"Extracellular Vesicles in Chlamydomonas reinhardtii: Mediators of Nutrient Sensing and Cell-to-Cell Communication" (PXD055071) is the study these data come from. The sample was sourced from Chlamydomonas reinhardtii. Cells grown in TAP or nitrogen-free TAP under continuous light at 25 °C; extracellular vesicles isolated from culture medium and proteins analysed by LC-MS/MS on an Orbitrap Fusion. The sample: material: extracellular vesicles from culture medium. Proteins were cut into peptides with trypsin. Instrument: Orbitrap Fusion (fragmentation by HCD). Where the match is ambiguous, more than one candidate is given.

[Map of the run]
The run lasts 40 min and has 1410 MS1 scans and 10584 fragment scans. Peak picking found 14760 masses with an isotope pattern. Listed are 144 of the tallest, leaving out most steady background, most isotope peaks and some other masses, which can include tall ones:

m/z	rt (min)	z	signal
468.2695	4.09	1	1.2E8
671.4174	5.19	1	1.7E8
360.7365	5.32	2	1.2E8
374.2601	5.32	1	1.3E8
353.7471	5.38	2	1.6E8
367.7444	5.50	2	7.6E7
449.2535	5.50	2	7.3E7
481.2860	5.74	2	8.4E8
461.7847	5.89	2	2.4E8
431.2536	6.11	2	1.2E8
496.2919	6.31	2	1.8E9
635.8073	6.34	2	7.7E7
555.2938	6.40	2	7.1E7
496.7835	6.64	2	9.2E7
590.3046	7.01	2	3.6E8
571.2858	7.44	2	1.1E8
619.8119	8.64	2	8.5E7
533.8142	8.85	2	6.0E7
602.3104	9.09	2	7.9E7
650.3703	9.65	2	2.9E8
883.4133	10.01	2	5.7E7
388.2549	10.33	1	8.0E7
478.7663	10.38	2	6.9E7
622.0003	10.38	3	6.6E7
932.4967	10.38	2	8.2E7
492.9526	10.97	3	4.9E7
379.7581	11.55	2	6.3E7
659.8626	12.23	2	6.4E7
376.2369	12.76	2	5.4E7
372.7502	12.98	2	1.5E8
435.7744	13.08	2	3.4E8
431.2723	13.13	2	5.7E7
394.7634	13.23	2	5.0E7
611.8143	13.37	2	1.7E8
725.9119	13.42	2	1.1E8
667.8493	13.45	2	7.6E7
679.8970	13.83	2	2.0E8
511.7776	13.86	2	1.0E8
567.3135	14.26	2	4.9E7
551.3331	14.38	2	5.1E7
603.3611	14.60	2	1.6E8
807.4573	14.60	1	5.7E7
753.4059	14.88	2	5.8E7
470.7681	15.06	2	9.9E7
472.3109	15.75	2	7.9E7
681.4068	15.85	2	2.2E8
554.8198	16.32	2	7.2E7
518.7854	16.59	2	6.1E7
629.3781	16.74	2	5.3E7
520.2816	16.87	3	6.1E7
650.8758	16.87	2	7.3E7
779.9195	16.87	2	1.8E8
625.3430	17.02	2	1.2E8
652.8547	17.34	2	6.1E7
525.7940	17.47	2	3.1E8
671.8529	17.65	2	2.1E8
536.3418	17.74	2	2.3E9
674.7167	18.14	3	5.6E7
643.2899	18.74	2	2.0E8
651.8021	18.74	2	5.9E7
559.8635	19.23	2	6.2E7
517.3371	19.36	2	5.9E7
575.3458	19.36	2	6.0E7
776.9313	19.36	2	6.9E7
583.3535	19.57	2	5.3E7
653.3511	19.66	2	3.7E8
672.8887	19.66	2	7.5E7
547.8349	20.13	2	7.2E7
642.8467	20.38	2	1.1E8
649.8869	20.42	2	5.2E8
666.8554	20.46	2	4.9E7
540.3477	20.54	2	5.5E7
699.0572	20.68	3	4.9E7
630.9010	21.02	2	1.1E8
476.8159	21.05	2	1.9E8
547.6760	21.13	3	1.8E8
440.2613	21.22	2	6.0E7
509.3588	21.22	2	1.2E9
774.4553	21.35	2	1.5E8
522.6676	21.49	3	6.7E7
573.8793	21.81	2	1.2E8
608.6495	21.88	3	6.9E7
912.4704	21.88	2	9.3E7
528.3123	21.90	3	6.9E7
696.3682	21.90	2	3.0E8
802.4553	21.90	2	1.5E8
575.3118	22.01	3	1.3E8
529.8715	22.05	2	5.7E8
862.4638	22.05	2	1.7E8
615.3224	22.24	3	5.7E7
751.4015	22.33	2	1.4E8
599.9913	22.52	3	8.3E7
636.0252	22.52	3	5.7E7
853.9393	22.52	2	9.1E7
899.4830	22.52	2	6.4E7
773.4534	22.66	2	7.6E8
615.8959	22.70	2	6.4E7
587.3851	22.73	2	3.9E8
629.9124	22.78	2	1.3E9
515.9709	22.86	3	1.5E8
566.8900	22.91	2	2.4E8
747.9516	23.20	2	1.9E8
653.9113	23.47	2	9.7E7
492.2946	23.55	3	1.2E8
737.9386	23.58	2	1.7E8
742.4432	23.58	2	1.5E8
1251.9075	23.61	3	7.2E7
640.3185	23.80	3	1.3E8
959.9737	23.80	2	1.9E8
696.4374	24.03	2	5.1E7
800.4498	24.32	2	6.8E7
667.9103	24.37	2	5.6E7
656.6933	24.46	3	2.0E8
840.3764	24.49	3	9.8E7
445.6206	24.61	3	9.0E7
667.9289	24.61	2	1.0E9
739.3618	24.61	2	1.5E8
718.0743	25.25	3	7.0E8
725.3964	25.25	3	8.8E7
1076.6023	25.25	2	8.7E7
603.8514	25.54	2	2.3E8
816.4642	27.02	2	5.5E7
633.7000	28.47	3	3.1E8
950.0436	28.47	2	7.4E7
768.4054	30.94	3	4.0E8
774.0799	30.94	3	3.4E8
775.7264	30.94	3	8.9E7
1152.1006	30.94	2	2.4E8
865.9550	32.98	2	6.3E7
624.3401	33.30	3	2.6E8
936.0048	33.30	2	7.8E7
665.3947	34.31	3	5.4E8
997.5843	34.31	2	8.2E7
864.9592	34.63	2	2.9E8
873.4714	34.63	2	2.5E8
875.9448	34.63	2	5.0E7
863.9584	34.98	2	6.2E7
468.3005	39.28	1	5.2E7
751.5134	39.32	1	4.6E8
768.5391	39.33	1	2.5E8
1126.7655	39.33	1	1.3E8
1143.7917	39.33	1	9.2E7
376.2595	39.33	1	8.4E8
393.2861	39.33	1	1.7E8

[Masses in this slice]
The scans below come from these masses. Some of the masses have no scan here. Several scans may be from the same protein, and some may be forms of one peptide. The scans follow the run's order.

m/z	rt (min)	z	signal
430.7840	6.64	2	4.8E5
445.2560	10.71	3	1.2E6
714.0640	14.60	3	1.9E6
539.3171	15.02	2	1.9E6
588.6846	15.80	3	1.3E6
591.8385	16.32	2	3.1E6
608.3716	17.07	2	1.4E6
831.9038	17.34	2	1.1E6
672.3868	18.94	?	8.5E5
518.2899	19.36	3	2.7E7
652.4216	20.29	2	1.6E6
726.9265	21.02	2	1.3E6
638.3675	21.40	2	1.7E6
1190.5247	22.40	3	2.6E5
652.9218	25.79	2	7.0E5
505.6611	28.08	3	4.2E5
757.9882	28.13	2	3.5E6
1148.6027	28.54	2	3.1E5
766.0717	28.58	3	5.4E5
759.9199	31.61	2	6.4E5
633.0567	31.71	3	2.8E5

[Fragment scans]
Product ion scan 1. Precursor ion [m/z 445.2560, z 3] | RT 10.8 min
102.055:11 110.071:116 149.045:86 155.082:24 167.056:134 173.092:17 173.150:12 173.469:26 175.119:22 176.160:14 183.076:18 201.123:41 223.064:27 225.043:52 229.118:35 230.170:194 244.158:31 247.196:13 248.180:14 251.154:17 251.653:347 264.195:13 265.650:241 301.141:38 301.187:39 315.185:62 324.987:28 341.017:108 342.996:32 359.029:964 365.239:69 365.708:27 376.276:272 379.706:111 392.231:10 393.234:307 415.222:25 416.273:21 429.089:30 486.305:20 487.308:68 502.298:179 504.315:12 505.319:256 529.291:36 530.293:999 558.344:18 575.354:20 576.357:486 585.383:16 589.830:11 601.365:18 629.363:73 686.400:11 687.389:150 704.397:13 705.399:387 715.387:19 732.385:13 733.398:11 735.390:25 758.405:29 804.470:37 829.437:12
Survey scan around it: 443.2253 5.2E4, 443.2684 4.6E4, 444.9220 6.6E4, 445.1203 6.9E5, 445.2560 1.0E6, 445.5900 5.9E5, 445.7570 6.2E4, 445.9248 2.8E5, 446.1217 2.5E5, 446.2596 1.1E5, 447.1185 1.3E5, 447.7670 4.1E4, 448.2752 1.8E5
Identified fragments: y1 = 376.276, y2 = 505.319, y3 = 576.357, y4 = 705.399, y5 = 804.470, b1 = 393.234, b2 = 530.293, b2++ = 265.650, b3 = 629.363, b3++ = 315.185, b4 = 758.405, b4++ = 379.706, b5 = 829.437, b5++ = 415.222, y2-H2O = 487.308, y2-H2O++ = 244.158, y3-H2O = 558.344, y4-H2O = 687.389, a1 = 365.239, a2 = 502.298, a3 = 601.365, VE-CO internal = 201.123, VE internal = 229.118, immonium E = 102.055, immonium H = 110.071, tag ion = 230.170
Candidates:
#1 (tmt)-YHVEAEK(tmt): 0.99
From: SKP1-like protein (CHLRE_12g501200v5, A8IJ79)

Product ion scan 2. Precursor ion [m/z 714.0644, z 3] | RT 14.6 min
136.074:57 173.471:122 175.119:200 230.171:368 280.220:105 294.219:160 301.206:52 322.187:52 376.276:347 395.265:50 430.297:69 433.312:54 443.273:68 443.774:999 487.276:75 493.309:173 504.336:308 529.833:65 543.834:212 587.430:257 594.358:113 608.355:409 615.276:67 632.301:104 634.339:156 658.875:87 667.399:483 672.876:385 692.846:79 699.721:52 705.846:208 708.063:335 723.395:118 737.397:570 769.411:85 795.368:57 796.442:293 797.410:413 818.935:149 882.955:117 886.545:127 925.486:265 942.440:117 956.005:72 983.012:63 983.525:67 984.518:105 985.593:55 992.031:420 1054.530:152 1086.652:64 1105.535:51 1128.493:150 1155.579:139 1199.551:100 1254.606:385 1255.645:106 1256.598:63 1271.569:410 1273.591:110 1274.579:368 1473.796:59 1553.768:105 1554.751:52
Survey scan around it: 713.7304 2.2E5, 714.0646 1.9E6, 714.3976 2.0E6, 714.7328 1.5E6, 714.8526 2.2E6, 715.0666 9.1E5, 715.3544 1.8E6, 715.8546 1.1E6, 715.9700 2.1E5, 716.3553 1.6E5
Identified fragments: y1 = 376.276, y2 = 504.336, y3 = 667.399, y4 = 796.442, y5 = 925.486, y6 = 1054.530, y7 = 1155.579, y11 = 1553.768, b1 = 587.430, b1++ = 294.219, b4 = 886.545, b4++ = 443.774, b5++ = 493.309, b6 = 1086.652, b6++ = 543.834, b7++ = 608.355, b8++ = 672.876, b9 = 1473.796, b9++ = 737.397, b10++ = 818.935, b11++ = 882.955, precursor-H2O+++ = 708.063, immonium Y = 136.074, tag ion = 230.171
Candidates:
#1 (tmt)-K(tmt)PSDVTEEEYQK(tmt): 0.99
From: Heat shock protein 90B (HSP90B, A0A220IUF1)
Likely co-fragmented peptide: (tmt)-AGEFYPGTSDR (2+, m/z 714.85): y1 = 175.119, b3 = 487.276, y6 = 632.301, b4 = 634.339, y7 = 795.368, b5 = 797.410, y8 = 942.440, y10 = 1128.493

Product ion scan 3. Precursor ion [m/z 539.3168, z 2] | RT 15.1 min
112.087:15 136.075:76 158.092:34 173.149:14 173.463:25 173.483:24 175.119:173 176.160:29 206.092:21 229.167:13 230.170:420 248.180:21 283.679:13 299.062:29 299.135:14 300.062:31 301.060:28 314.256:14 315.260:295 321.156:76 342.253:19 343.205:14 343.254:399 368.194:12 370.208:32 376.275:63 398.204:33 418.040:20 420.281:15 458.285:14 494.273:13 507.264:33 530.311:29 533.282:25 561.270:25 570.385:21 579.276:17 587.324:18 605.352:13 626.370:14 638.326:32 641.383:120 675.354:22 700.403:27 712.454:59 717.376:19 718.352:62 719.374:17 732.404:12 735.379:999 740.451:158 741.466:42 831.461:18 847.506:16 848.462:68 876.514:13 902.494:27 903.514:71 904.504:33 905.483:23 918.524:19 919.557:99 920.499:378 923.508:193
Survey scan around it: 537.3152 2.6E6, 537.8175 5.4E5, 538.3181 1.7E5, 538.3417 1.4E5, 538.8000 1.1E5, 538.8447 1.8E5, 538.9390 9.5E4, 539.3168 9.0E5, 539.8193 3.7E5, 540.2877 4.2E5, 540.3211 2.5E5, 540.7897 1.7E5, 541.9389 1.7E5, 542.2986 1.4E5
Identified fragments: y1 = 175.119, y4 = 494.273, y6 = 638.326, y7 = 735.379, y7++ = 368.194, b1 = 343.254, b5 = 641.383, b6 = 740.451, b7 = 903.514, y1-NH3 = 158.092, y2-NH3 = 321.156, y7-H2O = 717.376, y7-NH3 = 718.352, a1 = 315.260, a6 = 712.454, precursor-H2O++ = 530.311, PGSG internal = 299.135, PGSGV internal = 398.204, PGSGVY internal = 561.270, immonium R-NH3 = 112.087, immonium Y = 136.075, tag ion = 230.170
Candidates:
#1 (tmt)-IPGSGVYR: 0.85
From: STAS domain-containing protein (CHLRE_10g457750v5, A0A2K3DBM3)

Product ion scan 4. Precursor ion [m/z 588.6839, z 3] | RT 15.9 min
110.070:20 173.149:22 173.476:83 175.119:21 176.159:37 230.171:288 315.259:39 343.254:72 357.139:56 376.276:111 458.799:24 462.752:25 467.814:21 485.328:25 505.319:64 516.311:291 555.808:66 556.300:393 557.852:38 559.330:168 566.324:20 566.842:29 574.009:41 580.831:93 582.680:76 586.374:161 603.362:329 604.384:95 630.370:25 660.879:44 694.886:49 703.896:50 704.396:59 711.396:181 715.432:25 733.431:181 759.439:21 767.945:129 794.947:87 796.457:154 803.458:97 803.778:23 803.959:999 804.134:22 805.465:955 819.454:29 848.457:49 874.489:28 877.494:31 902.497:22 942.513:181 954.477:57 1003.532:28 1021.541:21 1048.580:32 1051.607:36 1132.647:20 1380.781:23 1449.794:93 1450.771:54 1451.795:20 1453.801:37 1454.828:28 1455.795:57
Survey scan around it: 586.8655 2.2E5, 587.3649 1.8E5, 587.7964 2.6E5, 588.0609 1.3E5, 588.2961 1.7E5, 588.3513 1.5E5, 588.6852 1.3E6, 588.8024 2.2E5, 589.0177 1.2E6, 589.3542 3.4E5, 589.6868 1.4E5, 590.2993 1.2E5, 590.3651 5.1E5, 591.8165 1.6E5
Identified fragments: y1 = 376.276, y2 = 505.319, y3 = 604.384, y4 = 733.431, y5 = 848.457, y6++ = 603.362, y7++ = 660.879, y8++ = 711.396, b1 = 343.254, b3 = 559.330, b4++ = 458.799, b5++ = 516.311, b6++ = 580.831, b7++ = 630.370, b8++ = 694.886, y3-H2O = 586.374, a1 = 315.259, precursor-H2O+++ = 582.680, tag ion = 230.171
Candidates:
#1 (tmt)-LTDK(tmt)DEVEK(tmt): 0.99
From: Heat shock protein 90B (HSP90B, A0A220IUF1)

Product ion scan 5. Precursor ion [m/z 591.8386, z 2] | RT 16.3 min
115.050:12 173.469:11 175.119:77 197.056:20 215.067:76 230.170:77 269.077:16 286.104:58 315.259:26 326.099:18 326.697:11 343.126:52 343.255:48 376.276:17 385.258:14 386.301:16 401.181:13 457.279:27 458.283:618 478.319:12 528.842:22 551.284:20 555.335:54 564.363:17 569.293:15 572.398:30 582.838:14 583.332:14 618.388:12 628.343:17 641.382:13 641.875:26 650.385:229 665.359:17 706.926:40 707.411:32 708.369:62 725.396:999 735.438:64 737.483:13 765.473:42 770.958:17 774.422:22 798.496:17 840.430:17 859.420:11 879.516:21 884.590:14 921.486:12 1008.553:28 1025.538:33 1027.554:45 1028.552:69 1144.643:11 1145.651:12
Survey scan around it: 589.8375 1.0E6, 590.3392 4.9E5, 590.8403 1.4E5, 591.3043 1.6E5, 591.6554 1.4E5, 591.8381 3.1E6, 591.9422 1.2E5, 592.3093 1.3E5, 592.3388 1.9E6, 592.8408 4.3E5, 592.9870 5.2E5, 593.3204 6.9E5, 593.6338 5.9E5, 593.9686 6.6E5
Identified fragments: y1 = 175.119, y5 = 628.343, y6 = 725.396, y7 = 840.430, b1 = 343.255, b2 = 458.283, b3 = 555.335, b5 = 765.473, b6 = 879.516, b7 = 1008.553, y3-NH3 = 401.181, y6-NH3 = 708.369, a1 = 315.259, precursor-H2O++ = 582.838, PPLNE internal = 551.284, tag ion = 230.170
Candidates:
#1 (tmt)-LDPPLNER: 0.99
From: MIR domain-containing protein (CHLRE_16g665450v5, A0A2K3CTW4)

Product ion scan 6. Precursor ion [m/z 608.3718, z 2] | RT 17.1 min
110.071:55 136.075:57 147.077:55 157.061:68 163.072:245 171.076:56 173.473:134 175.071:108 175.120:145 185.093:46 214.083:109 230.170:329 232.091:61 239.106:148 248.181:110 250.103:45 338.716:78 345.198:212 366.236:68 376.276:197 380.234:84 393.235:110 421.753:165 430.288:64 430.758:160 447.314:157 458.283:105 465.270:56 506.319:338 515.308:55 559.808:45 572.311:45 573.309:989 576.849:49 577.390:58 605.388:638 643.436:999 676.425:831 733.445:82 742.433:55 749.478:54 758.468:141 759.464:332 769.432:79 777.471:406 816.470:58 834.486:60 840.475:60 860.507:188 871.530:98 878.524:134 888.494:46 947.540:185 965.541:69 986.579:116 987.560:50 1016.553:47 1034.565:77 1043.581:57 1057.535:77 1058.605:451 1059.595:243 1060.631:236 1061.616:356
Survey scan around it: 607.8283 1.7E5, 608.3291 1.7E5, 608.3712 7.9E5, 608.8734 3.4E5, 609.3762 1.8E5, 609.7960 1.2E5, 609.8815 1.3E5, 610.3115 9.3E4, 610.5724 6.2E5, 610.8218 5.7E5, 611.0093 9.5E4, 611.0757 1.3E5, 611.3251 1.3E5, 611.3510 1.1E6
Identified fragments: y1 = 376.276, y2 = 447.314, y4 = 643.436, y5 = 758.468, b1 = 345.198, b2 = 458.283, b3 = 573.309, b5 = 769.432, b6 = 840.475, a2 = 430.288, tag ion = 230.170
Candidates:
#1 (tmt)-DIDPVAK(tmt): 0.95
From: NADH:ubiquinone reductase (non-electrogenic) (CHLRE_19g750547v5, A0A2K3CNE3)

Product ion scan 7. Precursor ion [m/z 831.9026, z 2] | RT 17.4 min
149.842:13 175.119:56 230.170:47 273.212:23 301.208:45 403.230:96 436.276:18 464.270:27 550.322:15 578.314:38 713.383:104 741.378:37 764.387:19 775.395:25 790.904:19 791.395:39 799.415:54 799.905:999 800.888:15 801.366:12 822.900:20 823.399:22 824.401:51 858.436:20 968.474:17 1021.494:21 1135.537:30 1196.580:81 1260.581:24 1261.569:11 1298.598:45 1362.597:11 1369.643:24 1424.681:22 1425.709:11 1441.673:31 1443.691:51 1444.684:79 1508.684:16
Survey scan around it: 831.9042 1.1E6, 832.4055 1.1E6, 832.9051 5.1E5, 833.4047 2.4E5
Identified fragments: y1 = 175.119, y3 = 403.230, y7 = 775.395, y11 = 1362.597, b1 = 301.208, b2 = 464.270, b3 = 578.314, b4 = 741.378, b9 = 1260.581, y8-CH4SO = 858.436, y9-CH4SO = 1021.494, y10-CH4SO = 1135.537, y11-CH4SO = 1298.598, b7-CH4SO = 968.474, b9-CH4SO = 1196.580, b11-CH4SO = 1424.681, a1 = 273.212, a2 = 436.276, a3 = 550.322, a4 = 713.383, precursor-CH4SO++ = 799.905, precursor-H2O++ = 822.900, tag ion = 230.170, precursor-H2O++ isotope = 823.399
Candidates:
#1 (tmt)-AYNYM(ox)GSLDVER: 0.99
From: MIR domain-containing protein (CHLRE_16g665450v5, A0A2K3CTW4)

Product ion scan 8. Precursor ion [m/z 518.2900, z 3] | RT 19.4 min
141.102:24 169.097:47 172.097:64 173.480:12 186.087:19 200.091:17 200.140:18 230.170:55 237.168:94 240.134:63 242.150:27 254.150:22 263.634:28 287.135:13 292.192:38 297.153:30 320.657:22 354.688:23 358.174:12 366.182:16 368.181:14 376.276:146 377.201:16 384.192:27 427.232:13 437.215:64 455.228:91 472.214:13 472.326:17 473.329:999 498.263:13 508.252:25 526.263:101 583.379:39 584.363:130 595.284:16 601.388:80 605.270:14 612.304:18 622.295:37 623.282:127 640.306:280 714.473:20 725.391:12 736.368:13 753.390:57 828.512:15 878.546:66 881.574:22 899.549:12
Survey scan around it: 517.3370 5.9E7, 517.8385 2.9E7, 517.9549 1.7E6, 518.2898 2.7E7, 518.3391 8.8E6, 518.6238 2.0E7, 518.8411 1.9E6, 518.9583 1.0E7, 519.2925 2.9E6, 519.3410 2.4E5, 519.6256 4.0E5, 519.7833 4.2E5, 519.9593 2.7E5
Identified fragments: none made
Candidates: unknown

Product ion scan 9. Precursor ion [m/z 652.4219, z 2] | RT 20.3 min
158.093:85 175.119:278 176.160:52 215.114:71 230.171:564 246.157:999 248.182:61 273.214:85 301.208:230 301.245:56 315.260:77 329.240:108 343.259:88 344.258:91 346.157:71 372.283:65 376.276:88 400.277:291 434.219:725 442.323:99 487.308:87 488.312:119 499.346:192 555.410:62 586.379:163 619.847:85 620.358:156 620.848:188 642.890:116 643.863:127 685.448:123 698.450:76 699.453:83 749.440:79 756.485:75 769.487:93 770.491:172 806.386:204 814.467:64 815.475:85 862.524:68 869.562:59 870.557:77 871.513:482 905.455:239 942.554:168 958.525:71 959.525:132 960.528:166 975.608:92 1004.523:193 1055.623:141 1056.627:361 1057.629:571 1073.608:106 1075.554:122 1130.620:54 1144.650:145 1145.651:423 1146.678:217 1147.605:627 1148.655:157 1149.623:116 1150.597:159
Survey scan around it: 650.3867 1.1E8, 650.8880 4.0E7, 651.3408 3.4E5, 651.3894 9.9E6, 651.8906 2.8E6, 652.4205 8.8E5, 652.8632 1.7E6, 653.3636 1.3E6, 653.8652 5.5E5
Identified fragments: y1 = 376.276, y5 = 749.440, y6 = 862.524, y7 = 975.608, y7++ = 488.312, b1 = 329.240, b2 = 442.323, b3 = 555.410, a1 = 301.245, tag ion = 230.171
Candidates:
#1 (tmt)-VLLNTASK(tmt): 0.90
From: NADH:ubiquinone reductase (non-electrogenic) (CHLRE_19g750547v5, A0A2K3CNE3)
Likely co-fragmented peptide: (tmt)-AVVSVADAMGR (2+, m/z 652.86): y1 = 175.119, b2 = 400.277, y4 = 434.219, b3 = 499.346, b4 = 586.379, b5 = 685.448, b6 = 756.485, y8 = 806.386, b7 = 871.513, y9 = 905.455, b8 = 942.554, y10 = 1004.523

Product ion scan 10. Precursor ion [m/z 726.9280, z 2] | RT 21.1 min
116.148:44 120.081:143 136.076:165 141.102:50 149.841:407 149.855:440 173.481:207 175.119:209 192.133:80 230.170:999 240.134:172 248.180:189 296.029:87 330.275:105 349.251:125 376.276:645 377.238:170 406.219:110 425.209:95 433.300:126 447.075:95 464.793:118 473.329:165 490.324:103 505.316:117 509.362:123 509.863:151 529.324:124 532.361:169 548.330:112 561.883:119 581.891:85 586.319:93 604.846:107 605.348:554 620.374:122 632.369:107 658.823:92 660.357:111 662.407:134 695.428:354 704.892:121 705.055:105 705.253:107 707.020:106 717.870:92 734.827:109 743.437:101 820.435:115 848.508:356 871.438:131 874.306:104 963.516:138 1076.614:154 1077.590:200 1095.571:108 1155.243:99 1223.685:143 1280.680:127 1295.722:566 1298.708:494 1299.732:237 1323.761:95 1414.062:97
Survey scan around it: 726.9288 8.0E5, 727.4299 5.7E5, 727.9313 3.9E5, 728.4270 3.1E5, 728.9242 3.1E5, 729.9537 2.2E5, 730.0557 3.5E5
Identified fragments: y1 = 376.276, y3 = 532.361, y6 = 848.508, y7 = 963.516, y8 = 1076.614, b1 = 377.238, b2 = 490.324, b3 = 605.348, b5 = 820.435, b8 = 1077.590, a1 = 349.251, immonium F = 120.081, tag ion = 230.170
Candidates:
#1 (tmt)-FLDSQTGVK(tmt): 0.99
From: NADH:ubiquinone reductase (non-electrogenic) (CHLRE_19g750547v5, A0A2K3CNE3)

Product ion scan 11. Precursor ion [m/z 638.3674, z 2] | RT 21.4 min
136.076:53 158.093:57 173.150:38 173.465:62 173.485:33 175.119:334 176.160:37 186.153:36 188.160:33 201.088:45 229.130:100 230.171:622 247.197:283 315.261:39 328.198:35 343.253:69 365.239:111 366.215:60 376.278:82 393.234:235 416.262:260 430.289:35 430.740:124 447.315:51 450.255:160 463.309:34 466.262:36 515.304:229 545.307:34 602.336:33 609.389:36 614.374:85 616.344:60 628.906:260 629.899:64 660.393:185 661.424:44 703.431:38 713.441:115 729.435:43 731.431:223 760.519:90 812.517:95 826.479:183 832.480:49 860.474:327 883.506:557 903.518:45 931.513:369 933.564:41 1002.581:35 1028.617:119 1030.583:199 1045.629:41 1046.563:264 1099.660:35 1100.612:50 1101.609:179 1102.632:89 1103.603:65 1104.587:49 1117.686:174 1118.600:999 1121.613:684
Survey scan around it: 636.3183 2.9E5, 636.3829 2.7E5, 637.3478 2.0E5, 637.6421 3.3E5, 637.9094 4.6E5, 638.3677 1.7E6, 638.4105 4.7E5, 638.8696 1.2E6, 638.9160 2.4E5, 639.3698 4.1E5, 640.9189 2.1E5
Identified fragments: y1 = 175.119, y4 = 416.262, y5 = 545.307, y6 = 616.344, y7 = 729.435, y8 = 826.479, y9 = 883.506, b1 = 393.234, b2 = 450.255, b4 = 660.393, b5 = 731.431, b6 = 860.474, b7 = 931.513, b8 = 1030.583, b9 = 1101.609, y1-NH3 = 158.093, y2-NH3 = 229.130, y3-NH3 = 328.198, a1 = 365.239, a5 = 703.431, a6 = 832.480, a7 = 903.518, a8 = 1002.581, AE internal = 201.088, immonium Y = 136.076, tag ion = 230.171
Candidates:
#1 (tmt)-YGPLAEAVAR: 0.99
From: Calcium sensing receptor (CaS, Q75T33)

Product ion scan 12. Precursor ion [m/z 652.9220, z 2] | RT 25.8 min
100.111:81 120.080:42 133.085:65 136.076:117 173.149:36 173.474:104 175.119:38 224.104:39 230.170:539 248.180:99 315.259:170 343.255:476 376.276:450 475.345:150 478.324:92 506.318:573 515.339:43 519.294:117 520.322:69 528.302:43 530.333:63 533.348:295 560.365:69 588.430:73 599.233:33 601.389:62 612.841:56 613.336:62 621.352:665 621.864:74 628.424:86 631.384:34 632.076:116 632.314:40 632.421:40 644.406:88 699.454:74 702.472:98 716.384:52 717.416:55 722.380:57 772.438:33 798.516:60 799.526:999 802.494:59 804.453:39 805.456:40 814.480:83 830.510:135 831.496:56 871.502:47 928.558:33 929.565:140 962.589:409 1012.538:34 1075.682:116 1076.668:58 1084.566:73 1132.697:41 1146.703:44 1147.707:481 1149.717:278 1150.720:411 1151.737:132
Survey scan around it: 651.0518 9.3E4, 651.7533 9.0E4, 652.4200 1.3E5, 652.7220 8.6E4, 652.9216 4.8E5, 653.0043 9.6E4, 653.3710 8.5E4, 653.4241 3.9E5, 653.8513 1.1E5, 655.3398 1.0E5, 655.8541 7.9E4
Identified fragments: y1 = 376.276, y2 = 475.345, y3 = 588.430, y4 = 702.472, y5 = 799.526, y6 = 962.589, b1 = 343.255, b2 = 506.318, b4 = 717.416, b6 = 929.565, a1 = 315.259, a2 = 478.324, precursor-NH3++ = 644.406, immonium Y = 136.076, tag ion = 230.170
Candidates:
#1 (tmt)-LYPNLVK(tmt): 0.99
From: NADH:ubiquinone reductase (non-electrogenic) (CHLRE_19g750547v5, A0A2K3CNE3)

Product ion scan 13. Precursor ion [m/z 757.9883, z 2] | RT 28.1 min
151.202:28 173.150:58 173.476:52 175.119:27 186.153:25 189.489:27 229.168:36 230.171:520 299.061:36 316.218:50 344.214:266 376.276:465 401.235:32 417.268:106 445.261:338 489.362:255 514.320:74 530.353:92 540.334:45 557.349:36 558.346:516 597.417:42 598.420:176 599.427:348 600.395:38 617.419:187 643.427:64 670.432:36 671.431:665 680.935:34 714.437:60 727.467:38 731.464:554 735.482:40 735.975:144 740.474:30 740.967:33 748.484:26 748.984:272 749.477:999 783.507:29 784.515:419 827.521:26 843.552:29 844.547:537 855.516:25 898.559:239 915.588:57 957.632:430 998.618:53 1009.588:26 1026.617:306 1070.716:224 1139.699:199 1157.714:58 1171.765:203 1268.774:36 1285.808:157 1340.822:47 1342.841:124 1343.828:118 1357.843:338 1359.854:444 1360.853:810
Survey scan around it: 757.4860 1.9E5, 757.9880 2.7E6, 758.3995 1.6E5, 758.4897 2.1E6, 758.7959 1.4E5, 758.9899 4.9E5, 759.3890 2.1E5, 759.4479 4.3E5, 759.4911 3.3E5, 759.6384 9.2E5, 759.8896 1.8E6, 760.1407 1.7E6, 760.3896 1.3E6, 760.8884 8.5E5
Identified fragments: y1 = 376.276, y2 = 489.362, y3 = 617.419, y4 = 731.464, y5 = 844.547, y6 = 957.632, y7 = 1070.716, y8 = 1171.765, b1 = 344.214, b2 = 445.261, b3 = 558.346, b4 = 671.431, b5 = 784.515, b6 = 898.559, b7 = 1026.617, b8 = 1139.699, y3-NH3 = 600.395, y4-NH3 = 714.437, y5-NH3 = 827.521, b3-H2O = 540.334, b7-NH3 = 1009.588, a1 = 316.218, a2 = 417.268, a3 = 530.353, a7 = 998.618, precursor-H2O++ = 748.984, precursor-NH3++ = 749.477, tag ion = 230.171
Candidates:
#1 (tmt)-NTLLLNQLK(tmt): 0.99
From: MIR domain-containing protein (CHLRE_16g665450v5, A0A2K3CTW4)

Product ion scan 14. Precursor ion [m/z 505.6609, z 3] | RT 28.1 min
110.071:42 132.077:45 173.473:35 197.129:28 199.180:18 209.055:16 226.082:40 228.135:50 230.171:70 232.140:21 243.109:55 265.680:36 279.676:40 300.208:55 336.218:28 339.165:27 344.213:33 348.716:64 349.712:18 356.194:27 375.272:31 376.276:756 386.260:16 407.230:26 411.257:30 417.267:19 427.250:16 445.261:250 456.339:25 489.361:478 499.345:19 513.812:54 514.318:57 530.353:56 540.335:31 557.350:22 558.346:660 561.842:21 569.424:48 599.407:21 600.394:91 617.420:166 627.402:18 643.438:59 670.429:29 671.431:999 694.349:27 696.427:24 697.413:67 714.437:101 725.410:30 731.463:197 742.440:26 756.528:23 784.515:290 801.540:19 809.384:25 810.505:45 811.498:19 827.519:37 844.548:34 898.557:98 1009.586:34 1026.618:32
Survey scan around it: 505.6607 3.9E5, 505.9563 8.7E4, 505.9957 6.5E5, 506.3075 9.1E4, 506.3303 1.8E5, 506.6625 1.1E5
Same neutral mass as scan 13, at another charge and at about the same time. The peaks in common include that scan's b5, b6, b7, y1, y2, y3, y4 and y5.
Identified fragments: y1 = 376.276, y2 = 489.361, y3 = 617.420, y4 = 731.463, y5 = 844.548, b1 = 344.213, b2 = 445.261, b3 = 558.346, b4 = 671.431, b5 = 784.515, b6 = 898.557, b7 = 1026.618, y3-H2O = 599.407, y3-NH3 = 600.394, y4-NH3 = 714.437, y5-NH3 = 827.519, b2-H2O = 427.250, b3-H2O = 540.335, b7-NH3 = 1009.586, a2 = 417.267, a3 = 530.353, a4 = 643.438, LN internal = 228.135, NQ internal = 243.109, LNQ internal = 356.194, tag ion = 230.171
Candidates:
#1 (tmt)-NTLLLNQLK(tmt): 0.99
From: MIR domain-containing protein (CHLRE_16g665450v5, A0A2K3CTW4)

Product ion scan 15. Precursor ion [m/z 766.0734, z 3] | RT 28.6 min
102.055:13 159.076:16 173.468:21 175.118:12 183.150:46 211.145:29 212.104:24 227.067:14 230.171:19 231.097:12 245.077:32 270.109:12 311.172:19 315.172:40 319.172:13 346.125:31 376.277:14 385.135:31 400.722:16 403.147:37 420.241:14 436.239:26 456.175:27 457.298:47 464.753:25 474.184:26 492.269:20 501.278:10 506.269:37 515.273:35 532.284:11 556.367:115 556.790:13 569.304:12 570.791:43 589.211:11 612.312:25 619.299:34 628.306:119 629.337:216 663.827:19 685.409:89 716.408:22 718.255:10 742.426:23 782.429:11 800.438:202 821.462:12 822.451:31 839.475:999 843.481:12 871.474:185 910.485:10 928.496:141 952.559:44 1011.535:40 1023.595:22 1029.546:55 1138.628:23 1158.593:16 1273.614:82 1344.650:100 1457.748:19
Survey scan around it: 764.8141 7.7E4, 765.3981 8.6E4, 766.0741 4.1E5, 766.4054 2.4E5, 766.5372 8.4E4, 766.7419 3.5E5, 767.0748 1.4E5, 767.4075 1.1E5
Identified fragments: y1 = 175.118, y3 = 319.172, y5 = 532.284, y6 = 629.337, y6++ = 315.172, y7 = 742.426, y8 = 839.475, y8++ = 420.241, y9 = 952.559, y10 = 1023.595, y11 = 1138.628, b2 = 457.298, b3 = 556.367, b4 = 685.409, b5 = 800.438, b6 = 871.474, b7 = 928.496, b8 = 1029.546, b9 = 1158.593, b10 = 1273.614, b11 = 1344.650, y6-NH3 = 612.312, y8-H2O = 821.462, y8-NH3 = 822.451, b5-H2O = 782.429, b7-H2O = 910.485, b8-H2O = 1011.535, a6 = 843.481, GT internal = 159.076, IP-CO internal = 183.150, IP internal = 211.145, PN internal = 212.104, ED-H2O internal = 227.067, TE internal = 231.097, ED internal = 245.077, PNV internal = 311.172, TED internal = 346.125, GTED internal = 403.147, immonium E = 102.055, tag ion = 230.171
Candidates:
#1 (tmt)-NLVEDAGTEDAIPLPNVSGR: 0.99
From: SKP1-like protein (CHLRE_12g501200v5, A8IJ79)

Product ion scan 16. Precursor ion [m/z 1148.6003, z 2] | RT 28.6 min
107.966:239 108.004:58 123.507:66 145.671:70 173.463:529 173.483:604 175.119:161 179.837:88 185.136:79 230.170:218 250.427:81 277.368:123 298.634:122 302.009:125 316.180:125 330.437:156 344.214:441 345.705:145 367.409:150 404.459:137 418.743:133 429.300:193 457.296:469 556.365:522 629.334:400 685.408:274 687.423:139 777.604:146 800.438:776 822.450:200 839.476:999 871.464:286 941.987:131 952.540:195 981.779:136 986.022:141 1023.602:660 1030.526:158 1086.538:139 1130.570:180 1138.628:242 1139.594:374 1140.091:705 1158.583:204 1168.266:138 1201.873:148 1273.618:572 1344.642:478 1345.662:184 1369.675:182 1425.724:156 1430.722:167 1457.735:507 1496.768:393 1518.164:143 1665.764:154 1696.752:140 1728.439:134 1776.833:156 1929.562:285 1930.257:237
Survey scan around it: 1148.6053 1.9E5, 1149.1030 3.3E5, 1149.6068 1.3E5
The same neutral mass as scan 15, at another charge and at about the same time. Shared peaks include that scan's b10, b11, y1, y6, y8, y9, y10 and y11.
Identified fragments: y1 = 175.119, y6 = 629.334, y8 = 839.476, y9 = 952.540, y10 = 1023.602, y11 = 1138.628, y14 = 1425.724, y15 = 1496.768, b1 = 344.214, b2 = 457.296, b3 = 556.365, b4 = 685.408, b5 = 800.438, b6 = 871.464, b9 = 1158.583, b10 = 1273.618, b11 = 1344.642, b12 = 1457.735, y8-NH3 = 822.450, a2 = 429.300, precursor-H2O++ = 1139.594, precursor-NH3++ = 1140.091, tag ion = 230.170
Candidates:
#1 (tmt)-NLVEDAGTEDAIPLPNVSGR: 0.99
From: SKP1-like protein (CHLRE_12g501200v5, A8IJ79)

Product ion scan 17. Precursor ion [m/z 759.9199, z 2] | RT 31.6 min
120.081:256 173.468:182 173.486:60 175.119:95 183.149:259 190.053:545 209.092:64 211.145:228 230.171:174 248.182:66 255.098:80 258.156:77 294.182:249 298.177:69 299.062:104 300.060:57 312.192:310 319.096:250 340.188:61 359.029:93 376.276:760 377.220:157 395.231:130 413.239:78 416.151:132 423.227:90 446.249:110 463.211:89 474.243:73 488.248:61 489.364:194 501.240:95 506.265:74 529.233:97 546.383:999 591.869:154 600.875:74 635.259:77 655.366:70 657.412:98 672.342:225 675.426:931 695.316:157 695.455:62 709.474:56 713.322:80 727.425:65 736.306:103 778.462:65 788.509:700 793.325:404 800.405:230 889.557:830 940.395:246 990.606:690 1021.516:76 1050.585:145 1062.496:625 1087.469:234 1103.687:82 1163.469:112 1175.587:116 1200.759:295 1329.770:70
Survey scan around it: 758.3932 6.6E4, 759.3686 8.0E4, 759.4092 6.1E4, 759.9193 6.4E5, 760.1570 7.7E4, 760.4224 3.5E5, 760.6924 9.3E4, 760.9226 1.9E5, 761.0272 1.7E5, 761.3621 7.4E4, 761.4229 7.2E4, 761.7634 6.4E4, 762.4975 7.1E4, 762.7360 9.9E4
Identified fragments: y1 = 376.276, y2 = 489.364, y3 = 546.383, y4 = 675.426, y5 = 788.509, y6 = 889.557, y7 = 990.606, y8 = 1103.687, y9++ = 600.875, b1 = 190.053, b2 = 319.096, b3 = 416.151, b4 = 529.233, y4-H2O = 657.412, y9-H2O++ = 591.869, b2-CH4SO = 255.098, b6-H2O = 713.322, a4 = 501.240, PL-CO internal = 183.149, PL internal = 211.145, PLT-H2O internal = 294.182, PLT internal = 312.192, EPL internal = 340.188, PLTT internal = 413.239, PLTTLE internal = 655.366, tag ion = 230.171
Candidates:
#1 (ac)-M(ox)EPLTTLEGLK(tmt): 0.99
From: MIR domain-containing protein (CHLRE_16g665450v5, A0A2K3CTW4)

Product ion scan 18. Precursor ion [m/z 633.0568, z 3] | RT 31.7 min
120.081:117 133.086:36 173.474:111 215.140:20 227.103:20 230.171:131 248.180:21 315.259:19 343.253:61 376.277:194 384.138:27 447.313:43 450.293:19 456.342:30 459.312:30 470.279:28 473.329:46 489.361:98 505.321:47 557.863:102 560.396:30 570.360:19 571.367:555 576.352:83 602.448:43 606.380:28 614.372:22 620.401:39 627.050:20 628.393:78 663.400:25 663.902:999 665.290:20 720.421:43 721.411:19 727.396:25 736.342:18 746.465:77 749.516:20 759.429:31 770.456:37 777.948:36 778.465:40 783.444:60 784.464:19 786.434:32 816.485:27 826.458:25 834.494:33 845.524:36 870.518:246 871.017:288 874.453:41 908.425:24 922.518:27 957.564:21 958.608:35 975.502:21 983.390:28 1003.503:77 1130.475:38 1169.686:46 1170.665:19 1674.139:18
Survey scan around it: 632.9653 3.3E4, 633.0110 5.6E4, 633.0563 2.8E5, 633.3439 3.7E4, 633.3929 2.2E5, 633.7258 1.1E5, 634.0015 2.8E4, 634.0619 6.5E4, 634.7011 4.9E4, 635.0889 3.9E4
Identified fragments: y1 = 376.277, y2 = 505.321, y3 = 576.352, y5 = 746.465, y6 = 845.524, y7 = 958.608, y8++ = 557.863, y10++ = 663.902, y11++ = 721.411, y12++ = 777.948, b1 = 343.253, b2 = 456.342, b3 = 571.367, b5 = 783.444, b6++ = 470.279, y9-H2O++ = 606.380, b6-NH3 = 922.518, a1 = 315.259, precursor-H2O+++ = 627.050, tag ion = 230.171
Candidates:
#1 (tmt)-LLDPDRLVGIAEK(tmt): 0.99
From: Cytochrome c oxidase polypeptide II (cox2a, Q9AU05)

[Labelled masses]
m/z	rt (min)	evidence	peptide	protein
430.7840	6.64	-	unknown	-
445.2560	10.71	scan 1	(tmt)-YHVEAEK(tmt)	SKP1-like protein (A8IJ79)
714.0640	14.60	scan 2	(tmt)-K(tmt)PSDVTEEEYQK(tmt)	HSP90B
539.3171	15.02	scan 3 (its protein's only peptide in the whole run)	(tmt)-IPGSGVYR	STAS domain-containing protein (A0A2K3DBM3) (rests on one peptide)
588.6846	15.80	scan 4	(tmt)-LTDK(tmt)DEVEK(tmt)	HSP90B
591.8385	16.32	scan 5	(tmt)-LDPPLNER	MIR domain-containing protein (A0A2K3CTW4)
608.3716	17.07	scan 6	(tmt)-DIDPVAK(tmt)	NADH:ubiquinone reductase (non-electrogenic) (A0A2K3CNE3)
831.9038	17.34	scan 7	(tmt)-AYNYM(ox)GSLDVER	MIR domain-containing protein (A0A2K3CTW4)
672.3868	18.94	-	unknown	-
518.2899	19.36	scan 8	unknown	-
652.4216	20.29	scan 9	(tmt)-VLLNTASK(tmt)	NADH:ubiquinone reductase (non-electrogenic) (A0A2K3CNE3)
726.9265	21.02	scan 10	(tmt)-FLDSQTGVK(tmt)	NADH:ubiquinone reductase (non-electrogenic) (A0A2K3CNE3)
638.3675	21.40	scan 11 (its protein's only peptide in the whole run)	(tmt)-YGPLAEAVAR	CaS (rests on one peptide)
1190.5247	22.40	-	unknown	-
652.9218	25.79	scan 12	(tmt)-LYPNLVK(tmt)	NADH:ubiquinone reductase (non-electrogenic) (A0A2K3CNE3)
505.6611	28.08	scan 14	(tmt)-NTLLLNQLK(tmt)	MIR domain-containing protein (A0A2K3CTW4)
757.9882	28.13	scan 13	(tmt)-NTLLLNQLK(tmt)	MIR domain-containing protein (A0A2K3CTW4)
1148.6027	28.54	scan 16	(tmt)-NLVEDAGTEDAIPLPNVSGR	SKP1-like protein (A8IJ79)
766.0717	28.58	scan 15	(tmt)-NLVEDAGTEDAIPLPNVSGR	SKP1-like protein (A8IJ79)
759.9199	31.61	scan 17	(ac)-M(ox)EPLTTLEGLK(tmt)	MIR domain-containing protein (A0A2K3CTW4)
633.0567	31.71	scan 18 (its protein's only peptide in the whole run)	(tmt)-LLDPDRLVGIAEK(tmt)	cox2a (rests on one peptide)

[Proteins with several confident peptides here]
- Scans 1, 15 and 16: 2 peptides of SKP1-like protein (CHLRE_12g501200v5, A8IJ79). These scans cover residues 30-49 and 60-66 of its 157 residues.
- Scans 2 and 4: 2 peptides of Heat shock protein 90B (HSP90B, A0A220IUF1). These scans cover residues 349-360 and 623-631 of its 819 residues.
- Scans 5, 7, 13, 14 and 17: 4 peptides of MIR domain-containing protein (CHLRE_16g665450v5, A0A2K3CTW4). These scans cover residues 1-11, 297-304, 1075-1083 and 1360-1371 of its 3210 residues.
- Scans 6, 9, 10 and 12: 4 peptides of NADH:ubiquinone reductase (non-electrogenic) (CHLRE_19g750547v5, A0A2K3CNE3). These scans cover residues 155-161, 271-277, 427-434 and 462-470 of its 635 residues.